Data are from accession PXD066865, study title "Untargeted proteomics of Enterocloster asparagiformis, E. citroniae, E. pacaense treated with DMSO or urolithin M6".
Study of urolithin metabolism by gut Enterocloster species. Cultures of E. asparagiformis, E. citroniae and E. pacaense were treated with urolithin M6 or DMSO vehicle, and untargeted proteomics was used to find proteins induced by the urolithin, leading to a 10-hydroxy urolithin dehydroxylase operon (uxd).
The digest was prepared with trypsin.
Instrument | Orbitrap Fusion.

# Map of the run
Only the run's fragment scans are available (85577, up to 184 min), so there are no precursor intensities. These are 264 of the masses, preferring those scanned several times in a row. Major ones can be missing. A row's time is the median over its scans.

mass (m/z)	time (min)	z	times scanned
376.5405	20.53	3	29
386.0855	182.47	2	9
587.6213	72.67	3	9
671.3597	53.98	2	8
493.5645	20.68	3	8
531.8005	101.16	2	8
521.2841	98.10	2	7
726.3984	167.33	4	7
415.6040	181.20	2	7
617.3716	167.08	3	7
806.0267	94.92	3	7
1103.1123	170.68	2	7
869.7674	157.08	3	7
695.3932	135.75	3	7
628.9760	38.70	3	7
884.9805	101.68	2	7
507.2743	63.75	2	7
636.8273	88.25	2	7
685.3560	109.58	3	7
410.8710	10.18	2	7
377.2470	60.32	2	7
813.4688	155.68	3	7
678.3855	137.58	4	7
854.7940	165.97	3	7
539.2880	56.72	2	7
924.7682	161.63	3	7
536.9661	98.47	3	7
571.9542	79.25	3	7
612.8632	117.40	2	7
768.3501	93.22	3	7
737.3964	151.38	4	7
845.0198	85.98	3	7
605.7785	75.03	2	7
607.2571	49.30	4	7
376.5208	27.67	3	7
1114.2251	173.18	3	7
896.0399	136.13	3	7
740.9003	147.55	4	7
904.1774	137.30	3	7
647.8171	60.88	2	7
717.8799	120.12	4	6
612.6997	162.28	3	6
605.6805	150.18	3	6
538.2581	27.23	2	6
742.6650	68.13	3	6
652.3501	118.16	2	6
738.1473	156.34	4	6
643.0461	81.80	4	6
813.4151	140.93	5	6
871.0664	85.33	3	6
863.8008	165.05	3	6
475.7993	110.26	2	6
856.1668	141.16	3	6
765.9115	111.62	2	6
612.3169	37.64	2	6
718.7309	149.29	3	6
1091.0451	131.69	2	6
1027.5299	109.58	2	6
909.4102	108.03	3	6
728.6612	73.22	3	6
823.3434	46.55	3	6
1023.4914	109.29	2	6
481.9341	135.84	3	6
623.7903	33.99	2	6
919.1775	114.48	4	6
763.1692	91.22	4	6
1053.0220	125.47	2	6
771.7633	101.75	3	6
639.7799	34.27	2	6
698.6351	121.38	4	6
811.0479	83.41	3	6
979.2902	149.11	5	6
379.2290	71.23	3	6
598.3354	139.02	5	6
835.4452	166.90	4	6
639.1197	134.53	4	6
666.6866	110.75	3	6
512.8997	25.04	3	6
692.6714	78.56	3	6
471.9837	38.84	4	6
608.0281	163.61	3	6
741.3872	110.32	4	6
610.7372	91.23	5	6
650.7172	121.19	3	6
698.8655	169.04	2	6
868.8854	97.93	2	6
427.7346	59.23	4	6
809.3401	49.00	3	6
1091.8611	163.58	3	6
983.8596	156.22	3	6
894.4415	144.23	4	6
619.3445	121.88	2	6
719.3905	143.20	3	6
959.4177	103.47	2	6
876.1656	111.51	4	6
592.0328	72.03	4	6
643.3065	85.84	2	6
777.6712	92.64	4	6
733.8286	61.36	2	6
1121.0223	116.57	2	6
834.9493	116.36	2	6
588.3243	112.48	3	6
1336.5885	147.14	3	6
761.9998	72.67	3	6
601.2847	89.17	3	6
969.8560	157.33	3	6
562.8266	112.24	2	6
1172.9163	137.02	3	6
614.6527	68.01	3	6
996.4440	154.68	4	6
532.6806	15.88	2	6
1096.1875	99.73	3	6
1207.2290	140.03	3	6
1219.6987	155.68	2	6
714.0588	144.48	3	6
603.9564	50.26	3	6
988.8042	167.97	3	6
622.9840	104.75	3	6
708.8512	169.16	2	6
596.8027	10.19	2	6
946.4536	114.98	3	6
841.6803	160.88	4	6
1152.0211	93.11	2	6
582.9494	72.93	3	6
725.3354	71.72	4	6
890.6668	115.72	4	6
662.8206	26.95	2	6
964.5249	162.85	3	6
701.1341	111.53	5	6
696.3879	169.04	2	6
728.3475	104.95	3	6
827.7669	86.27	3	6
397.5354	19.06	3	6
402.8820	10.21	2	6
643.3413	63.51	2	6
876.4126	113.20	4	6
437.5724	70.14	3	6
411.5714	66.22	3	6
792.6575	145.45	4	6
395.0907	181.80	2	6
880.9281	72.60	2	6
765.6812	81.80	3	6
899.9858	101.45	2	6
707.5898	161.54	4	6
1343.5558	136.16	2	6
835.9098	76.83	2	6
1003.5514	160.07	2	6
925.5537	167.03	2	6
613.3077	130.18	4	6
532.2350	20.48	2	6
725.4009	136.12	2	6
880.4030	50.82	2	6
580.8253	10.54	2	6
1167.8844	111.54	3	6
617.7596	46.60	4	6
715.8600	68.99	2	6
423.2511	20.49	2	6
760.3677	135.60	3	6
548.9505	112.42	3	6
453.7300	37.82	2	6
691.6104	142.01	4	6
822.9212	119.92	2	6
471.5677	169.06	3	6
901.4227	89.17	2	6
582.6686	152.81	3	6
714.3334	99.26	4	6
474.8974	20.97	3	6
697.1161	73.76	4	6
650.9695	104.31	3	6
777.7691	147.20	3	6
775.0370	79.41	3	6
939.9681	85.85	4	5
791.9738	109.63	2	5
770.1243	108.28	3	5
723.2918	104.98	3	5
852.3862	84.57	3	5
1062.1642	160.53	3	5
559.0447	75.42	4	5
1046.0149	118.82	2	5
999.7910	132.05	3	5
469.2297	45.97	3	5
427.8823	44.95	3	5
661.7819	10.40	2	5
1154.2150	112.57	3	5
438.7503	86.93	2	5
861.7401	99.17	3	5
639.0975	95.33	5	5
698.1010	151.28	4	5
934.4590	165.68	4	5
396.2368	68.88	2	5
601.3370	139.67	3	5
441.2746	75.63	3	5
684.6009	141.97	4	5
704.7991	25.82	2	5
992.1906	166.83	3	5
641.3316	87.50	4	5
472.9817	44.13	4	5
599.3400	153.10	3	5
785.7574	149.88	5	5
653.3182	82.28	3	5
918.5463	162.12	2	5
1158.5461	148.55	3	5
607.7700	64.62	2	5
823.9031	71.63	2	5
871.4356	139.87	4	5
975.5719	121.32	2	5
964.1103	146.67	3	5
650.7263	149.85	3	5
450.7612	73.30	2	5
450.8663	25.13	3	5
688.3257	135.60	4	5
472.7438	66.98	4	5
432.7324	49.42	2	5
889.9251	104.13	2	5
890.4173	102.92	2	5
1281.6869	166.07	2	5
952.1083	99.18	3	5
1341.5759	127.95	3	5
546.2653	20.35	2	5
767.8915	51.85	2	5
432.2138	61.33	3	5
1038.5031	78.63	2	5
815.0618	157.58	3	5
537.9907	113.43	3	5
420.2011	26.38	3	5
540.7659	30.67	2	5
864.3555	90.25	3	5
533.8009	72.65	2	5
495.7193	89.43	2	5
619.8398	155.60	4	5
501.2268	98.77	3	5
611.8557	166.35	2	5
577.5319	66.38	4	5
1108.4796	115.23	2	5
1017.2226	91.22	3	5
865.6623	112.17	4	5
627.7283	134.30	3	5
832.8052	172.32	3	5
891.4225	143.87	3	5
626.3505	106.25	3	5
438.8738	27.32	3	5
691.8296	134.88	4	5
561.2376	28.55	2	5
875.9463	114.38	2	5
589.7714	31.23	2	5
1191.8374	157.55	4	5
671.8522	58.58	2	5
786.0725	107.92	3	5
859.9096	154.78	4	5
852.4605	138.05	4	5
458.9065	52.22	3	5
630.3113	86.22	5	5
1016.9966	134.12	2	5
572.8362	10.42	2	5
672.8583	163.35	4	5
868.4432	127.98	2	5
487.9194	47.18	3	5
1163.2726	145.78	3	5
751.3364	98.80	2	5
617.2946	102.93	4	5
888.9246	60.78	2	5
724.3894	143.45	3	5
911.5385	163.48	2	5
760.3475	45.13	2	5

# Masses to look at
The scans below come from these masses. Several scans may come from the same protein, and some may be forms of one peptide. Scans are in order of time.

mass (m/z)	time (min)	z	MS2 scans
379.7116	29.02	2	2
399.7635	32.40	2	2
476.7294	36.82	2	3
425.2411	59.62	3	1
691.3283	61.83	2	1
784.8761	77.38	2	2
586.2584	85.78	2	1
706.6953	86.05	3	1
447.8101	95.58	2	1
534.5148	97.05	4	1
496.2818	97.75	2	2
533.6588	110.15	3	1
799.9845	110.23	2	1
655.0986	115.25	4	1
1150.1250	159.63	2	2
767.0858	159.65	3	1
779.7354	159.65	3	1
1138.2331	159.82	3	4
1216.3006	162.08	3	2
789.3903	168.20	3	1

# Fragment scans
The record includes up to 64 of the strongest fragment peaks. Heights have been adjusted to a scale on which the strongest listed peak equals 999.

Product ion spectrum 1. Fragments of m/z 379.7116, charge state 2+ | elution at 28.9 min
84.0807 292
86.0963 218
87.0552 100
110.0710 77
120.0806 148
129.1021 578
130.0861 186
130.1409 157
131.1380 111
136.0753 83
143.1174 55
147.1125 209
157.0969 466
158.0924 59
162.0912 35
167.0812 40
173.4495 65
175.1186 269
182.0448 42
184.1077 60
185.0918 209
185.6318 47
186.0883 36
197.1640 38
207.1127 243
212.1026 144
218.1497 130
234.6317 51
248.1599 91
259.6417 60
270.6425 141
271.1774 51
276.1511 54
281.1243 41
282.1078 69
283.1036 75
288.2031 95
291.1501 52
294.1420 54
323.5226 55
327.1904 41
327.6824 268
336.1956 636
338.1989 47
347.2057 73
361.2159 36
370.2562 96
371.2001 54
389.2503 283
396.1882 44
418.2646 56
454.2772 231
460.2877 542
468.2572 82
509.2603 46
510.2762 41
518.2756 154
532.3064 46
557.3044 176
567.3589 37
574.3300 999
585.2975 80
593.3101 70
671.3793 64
Match: SPNATIR (0.99)
Fragment assignments:
  86.0963 imm. L/I
  87.0552 imm. N
  157.0969 a2
  158.0924 y1-17
  167.0812 b2-18
  175.1186 y1
  184.1077 PN-28 internal
  185.0918 b2
  186.0883 NA internal
  212.1026 PN internal
  271.1774 y2-17
  281.1243 b3-18
  282.1078 b3-17
  288.2031 y2
  327.1904 y6-18^2
  327.6824 y6-17^2
  336.1956 y6^2
  371.2001 parent-17^2
  389.2503 y3
  460.2877 y4
  557.3044 y5-17
  574.3300 y5
  671.3793 y6

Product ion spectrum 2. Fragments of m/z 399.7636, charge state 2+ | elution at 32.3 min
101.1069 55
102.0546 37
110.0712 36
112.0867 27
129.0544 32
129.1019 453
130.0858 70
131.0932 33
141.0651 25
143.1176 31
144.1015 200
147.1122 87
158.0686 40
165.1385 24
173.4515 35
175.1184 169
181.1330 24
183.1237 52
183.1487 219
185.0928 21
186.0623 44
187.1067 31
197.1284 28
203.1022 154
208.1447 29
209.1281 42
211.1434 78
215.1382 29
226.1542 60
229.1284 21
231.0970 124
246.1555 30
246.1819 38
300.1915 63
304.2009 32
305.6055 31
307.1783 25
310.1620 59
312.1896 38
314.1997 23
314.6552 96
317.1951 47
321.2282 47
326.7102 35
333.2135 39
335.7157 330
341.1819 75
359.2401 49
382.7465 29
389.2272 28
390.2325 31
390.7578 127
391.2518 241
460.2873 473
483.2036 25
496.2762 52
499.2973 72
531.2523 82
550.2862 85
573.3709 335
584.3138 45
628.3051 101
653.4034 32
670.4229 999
Match: KPITIAR (0.80); alternatively KPITLAR (0.15)
I/L variants: identical fragment masses.
Fragment assignments (top candidate):
  101.1069 a1
  112.0867 imm. R-17
  175.1184 y1
  183.1487 PI-28 internal
  197.1284 IT-18 internal
  208.1447 b2-18
  209.1281 b2-17
  211.1434 PI internal
  215.1382 IT internal
  226.1542 b2
  229.1284 y2-17
  246.1555 y2
  312.1896 PIT internal
  321.2282 b3-18
  326.7102 y6-18^2
  335.7157 y6^2
  359.2401 y3
  390.7578 parent-18^2
  391.2518 parent-17^2
  460.2873 y4
  573.3709 y5
  653.4034 y6-17
  670.4229 y6

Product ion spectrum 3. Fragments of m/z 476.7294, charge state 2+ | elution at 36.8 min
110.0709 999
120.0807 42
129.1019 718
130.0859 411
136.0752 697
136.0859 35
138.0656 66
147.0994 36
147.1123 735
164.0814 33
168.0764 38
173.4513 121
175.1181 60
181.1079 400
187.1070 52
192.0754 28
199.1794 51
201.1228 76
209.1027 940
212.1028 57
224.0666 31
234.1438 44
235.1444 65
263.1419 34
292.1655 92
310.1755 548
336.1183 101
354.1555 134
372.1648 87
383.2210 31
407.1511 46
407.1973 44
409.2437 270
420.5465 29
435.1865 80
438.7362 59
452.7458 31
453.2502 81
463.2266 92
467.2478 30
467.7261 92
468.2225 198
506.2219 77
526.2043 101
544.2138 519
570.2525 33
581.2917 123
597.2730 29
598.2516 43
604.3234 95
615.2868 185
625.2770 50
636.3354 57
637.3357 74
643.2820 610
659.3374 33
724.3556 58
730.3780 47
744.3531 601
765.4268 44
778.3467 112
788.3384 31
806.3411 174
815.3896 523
Match: HAYGDVYK (0.99)
Fragment assignments:
  110.0709 imm. H
  129.1019 y1-18
  130.0859 y1-17
  136.0752 imm. Y
  147.1123 y1
  181.1079 a2
  209.1027 b2
  292.1655 y2-18
  310.1755 y2
  336.1183 YGD internal
  354.1555 b3-18
  372.1648 b3
  409.2437 y3
  435.1865 YGDV internal
  467.7261 parent-18^2
  526.2043 b5-18
  544.2138 b5
  581.2917 y5
  615.2868 a6
  625.2770 b6-18
  643.2820 b6
  744.3531 y6
  778.3467 a7
  788.3384 b7-18
  806.3411 b7
  815.3896 y7

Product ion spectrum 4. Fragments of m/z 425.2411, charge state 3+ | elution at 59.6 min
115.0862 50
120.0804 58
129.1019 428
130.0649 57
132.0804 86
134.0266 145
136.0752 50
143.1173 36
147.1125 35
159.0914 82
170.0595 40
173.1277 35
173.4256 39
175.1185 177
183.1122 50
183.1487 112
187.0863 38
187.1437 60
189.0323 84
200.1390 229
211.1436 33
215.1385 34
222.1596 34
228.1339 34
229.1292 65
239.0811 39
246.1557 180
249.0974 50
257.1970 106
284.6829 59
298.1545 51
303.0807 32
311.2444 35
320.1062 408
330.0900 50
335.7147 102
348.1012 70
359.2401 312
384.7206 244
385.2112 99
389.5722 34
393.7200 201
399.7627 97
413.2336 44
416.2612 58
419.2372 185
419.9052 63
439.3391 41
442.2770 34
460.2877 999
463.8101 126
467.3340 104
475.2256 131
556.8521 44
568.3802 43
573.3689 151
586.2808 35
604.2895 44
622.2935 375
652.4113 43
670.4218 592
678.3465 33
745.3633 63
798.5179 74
Match: C[+58.0055]WKKPITIAR (0.90)
Fragment assignments:
  134.0266 a1
  159.0914 imm. W
  175.1185 y1
  183.1487 PI-28 internal
  187.1437 IT-28 internal
  211.1436 PI internal
  215.1385 IT internal
  229.1292 y2-17
  246.1557 y2
  257.1970 KK internal
  320.1062 a2
  330.0900 b2-18
  335.7147 y6^2
  348.1012 b2
  359.2401 y3
  399.7627 y7^2
  419.2372 parent-18^3
  442.2770 y4-18
  460.2877 y4
  463.8101 y8^2
  467.3340 KKPI internal
  556.8521 y9^2
  573.3689 y5
  586.2808 b4-18
  604.2895 b4
  652.4113 y6-18
  670.4218 y6
  798.5179 y7

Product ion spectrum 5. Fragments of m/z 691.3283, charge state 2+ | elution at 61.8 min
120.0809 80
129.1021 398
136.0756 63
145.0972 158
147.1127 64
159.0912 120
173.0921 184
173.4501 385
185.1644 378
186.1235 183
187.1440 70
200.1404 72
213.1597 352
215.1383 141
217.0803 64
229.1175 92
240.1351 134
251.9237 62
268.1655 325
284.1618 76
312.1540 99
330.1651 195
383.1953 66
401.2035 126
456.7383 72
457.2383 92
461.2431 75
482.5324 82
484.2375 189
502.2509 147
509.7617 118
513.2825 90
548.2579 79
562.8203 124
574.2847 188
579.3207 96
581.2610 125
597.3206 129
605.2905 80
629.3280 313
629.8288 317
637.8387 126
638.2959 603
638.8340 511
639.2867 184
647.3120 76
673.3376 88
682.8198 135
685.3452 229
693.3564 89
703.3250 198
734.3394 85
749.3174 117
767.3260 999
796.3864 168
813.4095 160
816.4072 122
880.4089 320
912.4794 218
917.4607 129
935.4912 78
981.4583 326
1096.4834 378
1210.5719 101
Match: ATLDTIEGGEM(ox)TK (0.99)
Fragment assignments:
  129.1021 y1-18
  145.0972 a2
  147.1127 y1
  173.0921 b2
  268.1655 b3-18
  312.1540 TLD-18 internal
  330.1651 TLD internal
  383.1953 b4-18
  401.2035 b4
  484.2375 b5-18
  502.2509 b5
  574.2847 y6-64
  581.2610 y5
  597.3206 b6-18
  605.2905 y11^2
  682.8198 parent-17^2
  703.3250 y7-64
  749.3174 y7-18
  767.3260 y7
  816.4072 y8-64
  880.4089 y8
  917.4607 y9-64
  981.4583 y9
  1096.4834 y10

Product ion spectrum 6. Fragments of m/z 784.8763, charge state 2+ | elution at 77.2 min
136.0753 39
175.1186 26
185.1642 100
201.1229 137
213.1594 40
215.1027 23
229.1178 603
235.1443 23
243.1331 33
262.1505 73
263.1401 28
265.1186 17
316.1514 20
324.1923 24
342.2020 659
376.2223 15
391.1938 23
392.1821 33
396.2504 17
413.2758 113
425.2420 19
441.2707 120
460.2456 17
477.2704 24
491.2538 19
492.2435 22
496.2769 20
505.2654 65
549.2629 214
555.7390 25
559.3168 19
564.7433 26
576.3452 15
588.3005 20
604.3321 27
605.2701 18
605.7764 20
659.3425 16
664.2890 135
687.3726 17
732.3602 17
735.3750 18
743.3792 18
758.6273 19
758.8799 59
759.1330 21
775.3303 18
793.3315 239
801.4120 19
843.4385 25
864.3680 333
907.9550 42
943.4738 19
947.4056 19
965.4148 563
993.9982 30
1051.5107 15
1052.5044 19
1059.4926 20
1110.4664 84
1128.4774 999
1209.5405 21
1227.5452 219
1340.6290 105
Match: VELVYTAEDGTESR (0.99)
Fragment assignments:
  136.0753 imm. Y
  175.1186 y1
  185.1642 LV-28 internal
  201.1229 a2
  213.1594 LV internal
  229.1178 b2
  235.1443 VY-28 internal
  243.1331 EL internal
  262.1505 y2
  263.1401 VY internal
  265.1186 YT internal
  324.1923 b3-18
  342.2020 b3
  376.2223 LVY internal
  391.1938 y3
  413.2758 a4
  441.2707 b4
  477.2704 LVYT internal
  492.2435 y4
  505.2654 ELVY internal
  549.2629 y5
  555.7390 y10-18^2
  564.7433 y10^2
  604.3321 b5
  605.2701 y11-18^2
  605.7764 y11-18^2 iso1
  664.2890 y6
  687.3726 b6-18
  793.3315 y7
  864.3680 y8
  947.4056 y9-18
  965.4148 y9
  1059.4926 b10-18
  1110.4664 y10-18
  1128.4774 y10
  1209.5405 y11-18
  1227.5452 y11
  1340.6290 y12

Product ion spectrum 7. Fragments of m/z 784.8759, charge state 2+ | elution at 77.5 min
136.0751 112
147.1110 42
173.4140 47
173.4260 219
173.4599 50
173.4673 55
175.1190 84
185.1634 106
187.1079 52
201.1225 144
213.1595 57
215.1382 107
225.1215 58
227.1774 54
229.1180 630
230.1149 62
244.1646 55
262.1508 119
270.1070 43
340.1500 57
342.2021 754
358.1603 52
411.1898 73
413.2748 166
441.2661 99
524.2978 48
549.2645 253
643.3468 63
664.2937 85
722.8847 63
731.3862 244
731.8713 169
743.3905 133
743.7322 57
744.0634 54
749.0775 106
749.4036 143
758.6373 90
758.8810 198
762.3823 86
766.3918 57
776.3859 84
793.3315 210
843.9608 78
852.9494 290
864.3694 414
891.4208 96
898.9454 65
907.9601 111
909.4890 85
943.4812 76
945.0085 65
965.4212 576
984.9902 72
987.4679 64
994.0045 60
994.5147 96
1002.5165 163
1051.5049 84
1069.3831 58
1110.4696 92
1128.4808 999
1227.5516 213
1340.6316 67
Same precursor as scan 6 and at about the same time. Recurring here: that scan's y5, y6, y7, y8, y9, y10, y11 and y12.
Match: VELVYTAEDGTESR (0.99)
Fragment assignments:
  136.0751 imm. Y
  175.1190 y1
  185.1634 LV-28 internal
  201.1225 a2
  213.1595 LV internal
  229.1180 b2
  262.1508 y2
  342.2021 b3
  413.2748 a4
  441.2661 b4
  549.2645 y5
  664.2937 y6
  793.3315 y7
  864.3694 y8
  965.4212 y9
  1110.4696 y10-18
  1128.4808 y10
  1227.5516 y11
  1340.6316 y12

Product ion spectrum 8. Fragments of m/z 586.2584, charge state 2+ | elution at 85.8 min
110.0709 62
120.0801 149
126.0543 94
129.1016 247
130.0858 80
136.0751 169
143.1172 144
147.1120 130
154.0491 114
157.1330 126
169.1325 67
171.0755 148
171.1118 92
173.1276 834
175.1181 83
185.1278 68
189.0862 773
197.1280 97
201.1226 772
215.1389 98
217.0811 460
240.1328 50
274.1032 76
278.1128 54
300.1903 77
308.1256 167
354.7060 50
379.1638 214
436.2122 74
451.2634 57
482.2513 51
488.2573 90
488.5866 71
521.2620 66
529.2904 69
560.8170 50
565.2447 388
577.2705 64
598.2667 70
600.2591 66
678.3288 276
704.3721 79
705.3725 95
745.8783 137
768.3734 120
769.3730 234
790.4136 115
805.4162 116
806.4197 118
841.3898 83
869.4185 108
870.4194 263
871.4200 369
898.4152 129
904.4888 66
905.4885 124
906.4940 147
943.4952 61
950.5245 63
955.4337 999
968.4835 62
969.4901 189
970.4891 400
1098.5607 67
Match: SEGGYIWAC[+58.0055]K (0.90)
Fragment assignments:
  129.1016 y1-18
  130.0858 y1-17
  136.0751 imm. Y
  147.1120 y1
  189.0862 a2
  217.0811 b2
  274.1032 b3
  278.1128 GGY internal
  308.1256 y2
  379.1638 y3
  565.2447 y4
  678.3288 y5
  841.3898 y6
  898.4152 y7
  955.4337 y8
Likely co-fragmented peptide: TVVTGIEM(ox)FR, charge 2, m/z 584.81; its peaks: y1 175.1181, b2 201.1226, b3 300.1903, y4 598.2667, y6 768.3734, y7 869.4185, y8 968.4835

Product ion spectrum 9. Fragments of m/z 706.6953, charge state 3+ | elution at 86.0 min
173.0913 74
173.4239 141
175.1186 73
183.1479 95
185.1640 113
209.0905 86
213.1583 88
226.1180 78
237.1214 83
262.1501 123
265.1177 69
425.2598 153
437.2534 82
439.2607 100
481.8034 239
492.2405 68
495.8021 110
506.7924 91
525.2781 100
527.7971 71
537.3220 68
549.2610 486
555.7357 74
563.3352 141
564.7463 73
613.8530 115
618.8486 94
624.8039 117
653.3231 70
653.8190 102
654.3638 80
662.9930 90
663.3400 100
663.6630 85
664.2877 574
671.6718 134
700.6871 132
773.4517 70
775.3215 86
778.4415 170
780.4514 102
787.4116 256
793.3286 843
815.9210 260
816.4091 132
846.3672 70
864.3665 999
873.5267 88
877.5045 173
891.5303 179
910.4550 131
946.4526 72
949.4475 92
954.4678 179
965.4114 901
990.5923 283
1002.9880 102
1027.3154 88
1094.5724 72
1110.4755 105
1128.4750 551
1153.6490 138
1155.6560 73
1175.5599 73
Relative to scan 6, this peptide measures about 549.33 Da heavier. The peaks in common include that scan's y4, y5, y6, y7, y8, y9, y10 and y10^2. Shifted by that mass: that scan's b2 to 778.4415 (b8 here), b3 to 891.5303 (b9 here), b4 to 990.5923 (b10 here), b5 to 1153.6490 (b11 here).
Match: IPGPGKVELVYTAEDGTESR (0.99)
Fragment assignments:
  173.0913 TA internal
  175.1186 y1
  183.1479 a2
  185.1640 LV-28 internal
  213.1583 LV internal
  237.1214 YT-28 internal
  262.1501 y2
  265.1177 YT internal
  492.2405 y4
  495.8021 b10^2
  549.2610 y5
  555.7357 y10-18^2
  564.7463 y10^2
  618.8486 b12-18^2
  654.3638 b13-18^2
  664.2877 y6
  700.6871 parent-18^3
  775.3215 y7-18
  778.4415 b8
  793.3286 y7
  864.3665 y8
  873.5267 b9-18
  891.5303 b9
  954.4678 y18^2
  965.4114 y9
  990.5923 b10
  1002.9880 y19^2
  1110.4755 y10-18
  1128.4750 y10
  1153.6490 b11

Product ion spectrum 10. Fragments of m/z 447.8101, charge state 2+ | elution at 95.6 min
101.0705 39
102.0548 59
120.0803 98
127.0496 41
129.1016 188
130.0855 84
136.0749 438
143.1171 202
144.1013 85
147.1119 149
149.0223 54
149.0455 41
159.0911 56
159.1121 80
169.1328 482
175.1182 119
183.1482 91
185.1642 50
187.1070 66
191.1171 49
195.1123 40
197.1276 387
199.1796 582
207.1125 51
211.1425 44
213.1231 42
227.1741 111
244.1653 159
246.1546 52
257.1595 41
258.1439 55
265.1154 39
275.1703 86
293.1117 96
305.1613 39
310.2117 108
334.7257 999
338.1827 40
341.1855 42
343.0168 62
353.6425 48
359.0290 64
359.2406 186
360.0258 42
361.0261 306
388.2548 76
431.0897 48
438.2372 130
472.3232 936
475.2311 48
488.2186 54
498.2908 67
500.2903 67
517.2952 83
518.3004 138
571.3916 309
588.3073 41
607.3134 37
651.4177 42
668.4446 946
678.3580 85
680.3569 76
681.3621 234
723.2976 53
Match: LIPVIIAR (0.95)
Fragment assignments:
  169.1328 PV-28 internal
  175.1182 y1
  183.1482 IP-28 internal
  197.1276 PV internal
  199.1796 a2
  211.1425 IP internal
  227.1741 b2
  246.1546 y2
  310.2117 IPV internal
  334.7257 y6^2
  359.2406 y3
  472.3232 y4
  571.3916 y5
  651.4177 y6-17
  668.4446 y6

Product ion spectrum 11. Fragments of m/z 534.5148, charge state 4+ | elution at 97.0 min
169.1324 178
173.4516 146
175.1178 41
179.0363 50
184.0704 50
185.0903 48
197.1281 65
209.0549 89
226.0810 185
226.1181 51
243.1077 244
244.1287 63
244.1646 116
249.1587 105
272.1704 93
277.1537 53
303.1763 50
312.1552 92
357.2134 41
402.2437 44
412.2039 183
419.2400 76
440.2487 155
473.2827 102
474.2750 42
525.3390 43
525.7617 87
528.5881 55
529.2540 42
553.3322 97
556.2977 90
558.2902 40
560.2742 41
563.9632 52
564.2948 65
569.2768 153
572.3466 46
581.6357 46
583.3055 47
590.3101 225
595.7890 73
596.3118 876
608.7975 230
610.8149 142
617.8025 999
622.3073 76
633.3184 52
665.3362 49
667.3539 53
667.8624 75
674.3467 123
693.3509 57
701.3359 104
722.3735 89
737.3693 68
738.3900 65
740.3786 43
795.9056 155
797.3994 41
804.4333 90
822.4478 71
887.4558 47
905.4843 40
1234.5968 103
Match: none found

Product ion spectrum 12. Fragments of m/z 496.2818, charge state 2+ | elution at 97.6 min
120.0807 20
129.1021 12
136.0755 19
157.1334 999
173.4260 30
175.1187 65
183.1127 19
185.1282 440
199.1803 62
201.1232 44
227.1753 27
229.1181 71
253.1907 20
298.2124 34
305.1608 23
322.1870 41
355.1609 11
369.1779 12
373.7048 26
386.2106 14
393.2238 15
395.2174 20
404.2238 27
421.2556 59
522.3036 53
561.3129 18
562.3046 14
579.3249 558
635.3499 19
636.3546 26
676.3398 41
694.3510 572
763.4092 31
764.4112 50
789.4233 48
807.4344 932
Match: AILDGTVFR (0.99)
Fragment assignments:
  120.0807 imm. F
  157.1334 a2
  175.1187 y1
  183.1127 TV-18 internal
  185.1282 b2
  199.1803 IL-28 internal
  201.1232 TV internal
  227.1753 IL internal
  229.1181 LD internal
  298.2124 b3
  305.1608 y2-17
  322.1870 y2
  395.2174 y7-18^2
  404.2238 y7^2
  421.2556 y3
  522.3036 y4
  561.3129 y5-18
  579.3249 y5
  676.3398 y6-18
  694.3510 y6
  789.4233 y7-18
  807.4344 y7

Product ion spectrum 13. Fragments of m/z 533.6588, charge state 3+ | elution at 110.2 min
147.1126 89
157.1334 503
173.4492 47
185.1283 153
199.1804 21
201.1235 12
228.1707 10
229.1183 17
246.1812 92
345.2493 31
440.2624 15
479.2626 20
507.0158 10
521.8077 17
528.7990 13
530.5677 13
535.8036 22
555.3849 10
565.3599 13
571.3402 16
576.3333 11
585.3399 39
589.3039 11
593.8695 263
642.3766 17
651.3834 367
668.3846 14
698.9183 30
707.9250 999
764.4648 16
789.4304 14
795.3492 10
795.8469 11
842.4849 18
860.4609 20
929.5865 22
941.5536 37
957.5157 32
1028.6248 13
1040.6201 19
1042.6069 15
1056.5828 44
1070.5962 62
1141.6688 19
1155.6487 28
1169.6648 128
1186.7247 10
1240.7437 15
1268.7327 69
Compared with scan 12, this peptide measures about 607.41 Da heavier. The peaks in common include scan 12's b2. Shifted by that mass, divided by the ion's charge: that scan's y2 to 929.5865 (y8 here), y5 to 1186.7247 (y11 here), y7^2 to 707.9250 (y13^2 here).
Match: AILDGTVFRAPIVVK (0.99)
Fragment assignments:
  147.1126 y1
  157.1334 a2
  185.1283 b2
  201.1235 TV internal
  228.1707 y2-18
  229.1183 LD internal
  246.1812 y2
  345.2493 y3
  555.3849 y5
  565.3599 y10^2
  593.8695 y11^2
  642.3766 y12-18^2
  651.3834 y12^2
  668.3846 b13-18^2
  698.9183 y13-18^2
  707.9250 y13^2
  764.4648 y14^2
  929.5865 y8
  1186.7247 y11

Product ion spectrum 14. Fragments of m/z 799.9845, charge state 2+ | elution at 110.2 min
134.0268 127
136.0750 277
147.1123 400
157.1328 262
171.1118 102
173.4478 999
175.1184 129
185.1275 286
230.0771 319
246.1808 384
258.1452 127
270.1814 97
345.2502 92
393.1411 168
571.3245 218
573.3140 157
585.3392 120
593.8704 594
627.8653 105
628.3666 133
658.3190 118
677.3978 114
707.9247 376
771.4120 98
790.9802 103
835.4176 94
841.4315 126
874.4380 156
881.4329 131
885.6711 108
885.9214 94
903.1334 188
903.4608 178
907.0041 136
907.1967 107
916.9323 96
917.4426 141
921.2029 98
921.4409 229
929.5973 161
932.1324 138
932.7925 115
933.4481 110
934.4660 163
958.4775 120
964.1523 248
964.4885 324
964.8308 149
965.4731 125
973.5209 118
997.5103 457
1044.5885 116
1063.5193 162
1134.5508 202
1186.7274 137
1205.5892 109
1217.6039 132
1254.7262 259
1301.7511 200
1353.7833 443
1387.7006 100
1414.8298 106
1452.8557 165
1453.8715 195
Same neutral mass as scan 13, in a different charge state and at about the same time. The peaks in common include scan 13's b2, y1, y2, y3, y8, y11, y11^2 and y13^2.
Match: AILDGTVFRAPIVVK (0.99)
Fragment assignments:
  147.1123 y1
  157.1328 a2
  185.1275 b2
  246.1808 y2
  258.1452 GTV internal
  345.2502 y3
  571.3245 b11^2
  593.8704 y11^2
  627.8653 b12^2
  628.3666 b12^2 iso1
  677.3978 b13^2
  707.9247 y13^2
  790.9802 parent-18^2
  929.5973 y8
  1044.5885 b10
  1186.7274 y11
  1254.7262 b12
  1301.7511 y12
  1353.7833 b13
  1414.8298 y13
  1452.8557 b14
  1453.8715 b14 iso1

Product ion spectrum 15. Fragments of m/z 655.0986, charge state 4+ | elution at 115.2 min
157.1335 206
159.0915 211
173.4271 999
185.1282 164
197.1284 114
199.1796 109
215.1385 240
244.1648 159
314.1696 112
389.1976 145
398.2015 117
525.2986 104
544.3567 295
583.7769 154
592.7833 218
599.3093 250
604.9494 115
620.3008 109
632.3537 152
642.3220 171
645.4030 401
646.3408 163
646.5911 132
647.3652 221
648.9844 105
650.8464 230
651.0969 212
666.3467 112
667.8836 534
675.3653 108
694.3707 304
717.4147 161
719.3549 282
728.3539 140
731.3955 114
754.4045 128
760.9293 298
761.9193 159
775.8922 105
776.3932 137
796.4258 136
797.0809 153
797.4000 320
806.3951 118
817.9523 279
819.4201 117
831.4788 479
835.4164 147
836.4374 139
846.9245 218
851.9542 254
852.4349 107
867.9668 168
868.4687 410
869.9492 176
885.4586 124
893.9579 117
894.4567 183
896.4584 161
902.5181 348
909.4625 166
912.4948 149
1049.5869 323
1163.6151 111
Match: HLKGEETSTNSVATIFAWTGALRK (0.99)
Fragment assignments:
  157.1335 AL-28 internal
  159.0915 imm. W
  185.1282 AL internal
  197.1284 TI-18 internal
  215.1385 TI internal
  389.1976 b7-18^2
  398.2015 b7^2
  525.2986 y9^2
  544.3567 y5
  583.7769 b11-18^2
  592.7833 b11^2
  632.3537 y11^2
  642.3220 b12^2
  645.4030 y6
  650.8464 parent-17^4
  651.0969 parent-17^4 iso1
  667.8836 y12^2
  717.4147 y13^2
  719.3549 b14-18^2
  728.3539 b14^2
  760.9293 y14^2
  775.8922 b15-18^2
  776.3932 b15-17^2
  817.9523 y15^2
  831.4788 y7
  868.4687 y16^2
  893.9579 b17^2
  894.4567 b17^2 iso1
  902.5181 y8
  1049.5869 y9

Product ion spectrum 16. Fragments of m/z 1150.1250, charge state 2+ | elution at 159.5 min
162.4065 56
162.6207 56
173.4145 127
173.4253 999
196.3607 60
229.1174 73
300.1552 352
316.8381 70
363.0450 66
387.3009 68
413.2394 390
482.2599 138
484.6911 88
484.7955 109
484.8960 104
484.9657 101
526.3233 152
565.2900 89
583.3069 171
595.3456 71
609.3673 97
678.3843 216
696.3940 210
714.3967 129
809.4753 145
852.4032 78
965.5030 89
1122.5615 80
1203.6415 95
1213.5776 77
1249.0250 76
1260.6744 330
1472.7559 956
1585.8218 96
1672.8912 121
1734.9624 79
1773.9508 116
Match: DLALITSLPDPVVLNSEDFIK (0.99)
Fragment assignments:
  229.1174 b2
  300.1552 b3
  413.2394 b4
  526.3233 b5
  609.3673 b6-18
  696.3940 b7-18
  714.3967 b7
  809.4753 b8-18
  852.4032 y7
  965.5030 y8
  1260.6744 y11
  1472.7559 y13
  1585.8218 y14
  1672.8912 y15
  1773.9508 y16

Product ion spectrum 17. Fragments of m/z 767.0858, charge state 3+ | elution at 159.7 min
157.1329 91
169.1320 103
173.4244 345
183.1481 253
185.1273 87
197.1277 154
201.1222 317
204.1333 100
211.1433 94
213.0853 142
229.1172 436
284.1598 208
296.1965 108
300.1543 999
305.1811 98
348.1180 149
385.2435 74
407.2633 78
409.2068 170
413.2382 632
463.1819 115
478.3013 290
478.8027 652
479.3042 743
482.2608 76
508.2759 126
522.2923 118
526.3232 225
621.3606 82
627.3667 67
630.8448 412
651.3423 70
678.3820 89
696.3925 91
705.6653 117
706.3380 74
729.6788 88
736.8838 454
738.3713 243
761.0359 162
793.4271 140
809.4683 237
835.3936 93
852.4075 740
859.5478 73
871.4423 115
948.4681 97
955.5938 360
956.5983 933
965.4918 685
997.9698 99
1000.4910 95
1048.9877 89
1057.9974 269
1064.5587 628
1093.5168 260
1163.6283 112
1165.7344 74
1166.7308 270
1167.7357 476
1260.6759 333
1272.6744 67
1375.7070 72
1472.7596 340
The same neutral mass as scan 16, in a different charge state and at about the same time. The peaks in common include that scan's b2, b3, b4, b5, y7, y8, y11 and y13.
Match: DLALITSLPDPVVLNSEDFIK (0.99)
Fragment assignments:
  157.1329 LA-28 internal
  169.1320 PV-28 internal
  183.1481 LP-28 internal
  185.1273 LA internal
  197.1277 PV internal
  201.1222 a2
  204.1333 y3^2
  211.1433 LP internal
  213.0853 PD internal
  229.1172 b2
  296.1965 PVV internal
  300.1543 b3
  385.2435 a4
  407.2633 y3
  409.2068 PDPV internal
  413.2382 b4
  508.2759 PDPVV internal
  522.2923 y4
  526.3232 b5
  621.3606 PDPVVL internal
  627.3667 b6
  630.8448 y11^2
  696.3925 b7-18
  736.8838 y13^2
  738.3713 y6
  793.4271 y14^2
  809.4683 b8-18
  852.4075 y7
  948.4681 y8-17
  965.4918 y8
  1064.5587 y9
  1163.6283 y10
  1260.6759 y11
  1375.7070 y12
  1472.7596 y13

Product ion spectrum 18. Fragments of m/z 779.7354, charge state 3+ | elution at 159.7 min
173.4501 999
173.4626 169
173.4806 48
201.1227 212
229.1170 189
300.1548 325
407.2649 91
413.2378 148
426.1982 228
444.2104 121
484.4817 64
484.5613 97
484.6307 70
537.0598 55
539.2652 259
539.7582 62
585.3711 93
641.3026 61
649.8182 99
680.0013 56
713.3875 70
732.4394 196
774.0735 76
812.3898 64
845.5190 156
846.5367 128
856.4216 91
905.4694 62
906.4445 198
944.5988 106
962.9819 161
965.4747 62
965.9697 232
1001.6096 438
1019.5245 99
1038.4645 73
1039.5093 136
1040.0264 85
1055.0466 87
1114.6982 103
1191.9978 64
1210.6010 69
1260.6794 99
Match: DLALITSLPDPVVLNSEDFIK, carrying a calcium ion in place of two protons (+37.947 Da) at an undetermined site (0.40)
Fragment assignments:
  201.1227 a2
  229.1170 b2
  300.1548 b3
  407.2649 y3
  413.2378 b4
  444.2104 LNSE internal
  812.3898 y14^2
  906.4445 y16^2
  962.9819 y17^2
  1019.5245 y18^2
  1055.0466 y19^2
  1260.6794 y11

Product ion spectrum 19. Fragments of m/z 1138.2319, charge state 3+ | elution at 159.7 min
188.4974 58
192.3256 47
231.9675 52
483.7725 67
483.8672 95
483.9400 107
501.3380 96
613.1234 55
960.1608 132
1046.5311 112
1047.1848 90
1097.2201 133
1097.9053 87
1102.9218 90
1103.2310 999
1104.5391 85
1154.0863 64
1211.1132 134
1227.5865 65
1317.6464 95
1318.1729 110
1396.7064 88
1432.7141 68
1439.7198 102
Match: not identified

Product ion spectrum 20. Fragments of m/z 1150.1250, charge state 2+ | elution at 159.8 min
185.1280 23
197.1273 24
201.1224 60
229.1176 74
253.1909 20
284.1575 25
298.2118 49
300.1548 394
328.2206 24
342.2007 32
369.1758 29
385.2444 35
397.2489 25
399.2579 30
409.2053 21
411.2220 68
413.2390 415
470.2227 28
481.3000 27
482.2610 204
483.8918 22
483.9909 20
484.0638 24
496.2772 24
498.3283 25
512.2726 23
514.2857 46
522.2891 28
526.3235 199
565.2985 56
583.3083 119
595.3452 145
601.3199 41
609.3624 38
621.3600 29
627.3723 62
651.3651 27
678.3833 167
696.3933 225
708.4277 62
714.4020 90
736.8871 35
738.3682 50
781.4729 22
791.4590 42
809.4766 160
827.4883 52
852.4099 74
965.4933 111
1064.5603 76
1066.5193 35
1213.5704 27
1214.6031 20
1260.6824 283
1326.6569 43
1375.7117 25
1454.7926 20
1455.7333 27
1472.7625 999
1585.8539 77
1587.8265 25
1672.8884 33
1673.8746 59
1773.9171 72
Same precursor as scan 16 and at about the same time. Shared peaks include that scan's b7, y7, y8, y11, y13, y14, y15 and y16.
Match: DLALITSLPDPVVLNSEDFIK (0.99)
Fragment assignments:
  185.1280 LA internal
  197.1273 PV internal
  201.1224 a2
  229.1176 b2
  298.2118 LAL internal
  300.1548 b3
  328.2206 LIT internal
  385.2444 a4
  399.2579 ALIT internal
  409.2053 PDPV internal
  411.2220 DPVV internal
  413.2390 b4
  498.3283 a5
  522.2891 y4
  526.3235 b5
  609.3624 b6-18
  621.3600 PDPVVL internal
  627.3723 b6
  696.3933 b7-18
  714.4020 b7
  736.8871 y13^2
  738.3682 y6
  809.4766 b8-18
  827.4883 b8
  852.4099 y7
  965.4933 y8
  1064.5603 y9
  1260.6824 y11
  1375.7117 y12
  1455.7333 y13-17
  1472.7625 y13
  1585.8539 y14
  1672.8884 y15
  1773.9171 y16

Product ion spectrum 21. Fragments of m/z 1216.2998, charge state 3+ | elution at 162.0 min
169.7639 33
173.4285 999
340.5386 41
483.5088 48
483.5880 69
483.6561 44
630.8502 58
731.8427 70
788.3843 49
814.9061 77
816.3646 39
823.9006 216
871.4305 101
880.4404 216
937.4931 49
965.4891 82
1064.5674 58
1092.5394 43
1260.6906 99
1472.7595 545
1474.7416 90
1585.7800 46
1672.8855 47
Match: ATLDTIEGGEMTKDLALITSLPDPVVLNSEDFIK via the M+1 peak (0.90)
Fragment assignments:
  630.8502 y11^2
  731.8427 b14^2
  788.3843 b15^2
  814.9061 b16-18^2
  823.9006 b16^2
  871.4305 b17-18^2
  880.4404 b17^2
  965.4891 y8
  1064.5674 y9
  1260.6906 y11
  1472.7595 y13
  1672.8855 y15

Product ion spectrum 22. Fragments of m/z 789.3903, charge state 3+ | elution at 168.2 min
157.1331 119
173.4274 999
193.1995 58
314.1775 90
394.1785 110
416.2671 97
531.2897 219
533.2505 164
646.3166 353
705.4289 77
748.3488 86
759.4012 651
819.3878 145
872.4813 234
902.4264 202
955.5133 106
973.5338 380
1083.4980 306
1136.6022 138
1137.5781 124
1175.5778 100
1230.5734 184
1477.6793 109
Match: KFEDADITYFYTLIDDAVAR (0.90)
Fragment assignments:
  416.2671 y4
  531.2897 y5
  533.2505 b9-18^2
  646.3166 y6
  759.4012 y7
  819.3878 b7
  872.4813 y8
  902.4264 b8-18
  955.5133 y9-18
  973.5338 y9
  1083.4980 b9
  1136.6022 y10
  1230.5734 b10
  1477.6793 b12-17

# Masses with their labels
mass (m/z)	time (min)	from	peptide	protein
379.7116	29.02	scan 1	SPNATIR	Isocitrate dehydrogenase [NADP] (A0AA41K849)
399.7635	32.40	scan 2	KPITIAR (I or L uncertain)	Isocitrate dehydrogenase [NADP] (A0AA41K849)
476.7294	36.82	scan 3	HAYGDVYK	Isocitrate dehydrogenase [NADP] (A0AA41K849)
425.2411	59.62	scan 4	C[+58.0055]WKKPITIAR	Isocitrate dehydrogenase [NADP] (A0AA41K849)
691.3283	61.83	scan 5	ATLDTIEGGEM(ox)TK	Isocitrate dehydrogenase [NADP] (A0AA41K849)
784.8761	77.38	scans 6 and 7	VELVYTAEDGTESR	Isocitrate dehydrogenase [NADP] (A0AA41K849)
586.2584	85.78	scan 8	SEGGYIWAC[+58.0055]K	Isocitrate dehydrogenase [NADP] (A0AA41K849)
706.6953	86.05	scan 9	IPGPGKVELVYTAEDGTESR	Isocitrate dehydrogenase [NADP] (A0AA41K849)
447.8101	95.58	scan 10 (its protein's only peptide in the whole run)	LIPVIIAR	Aminoacetone oxidase family FAD-binding enzyme (A0AA41FBV0) (rests on one peptide)
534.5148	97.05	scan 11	not assigned	-
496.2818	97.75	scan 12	AILDGTVFR	Isocitrate dehydrogenase [NADP] (A0AA41K849)
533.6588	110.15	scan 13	AILDGTVFRAPIVVK	Isocitrate dehydrogenase [NADP] (A0AA41K849)
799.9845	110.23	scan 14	AILDGTVFRAPIVVK	Isocitrate dehydrogenase [NADP] (A0AA41K849)
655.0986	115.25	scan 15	HLKGEETSTNSVATIFAWTGALRK	Isocitrate dehydrogenase [NADP] (A0AA41K849)
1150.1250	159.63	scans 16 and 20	DLALITSLPDPVVLNSEDFIK	Isocitrate dehydrogenase [NADP] (A0AA41K849)
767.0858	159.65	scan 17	DLALITSLPDPVVLNSEDFIK	Isocitrate dehydrogenase [NADP] (A0AA41K849)
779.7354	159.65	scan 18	DLALITSLPDPVVLNSEDFIK, carrying a calcium ion in place of two protons (+37.947 Da) at an undetermined site (only a guess)	Isocitrate dehydrogenase [NADP] (A0AA41K849), if the peptide is right
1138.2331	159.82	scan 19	not assigned	-
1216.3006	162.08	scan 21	ATLDTIEGGEMTKDLALITSLPDPVVLNSEDFIK via the M+1 peak	Isocitrate dehydrogenase [NADP] (A0AA41K849)
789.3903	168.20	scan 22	KFEDADITYFYTLIDDAVAR	Isocitrate dehydrogenase [NADP] (A0AA41K849)

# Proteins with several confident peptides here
- Scans 1, 2, 3, 4, 5, 6, 7, 8, 9, 12, 13, 14, 15, 16, 17, 20, 21 and 22: 14 peptides of Isocitrate dehydrogenase [NADP] (GPL26_19350, A0AA41K849, Enterocloster citroniae). These scans cover residues 94-115, 123-140, 146-165, 236-255, 259-268, 316-339 and 359-392 of its 398 residues. Scan 18 may belong here too.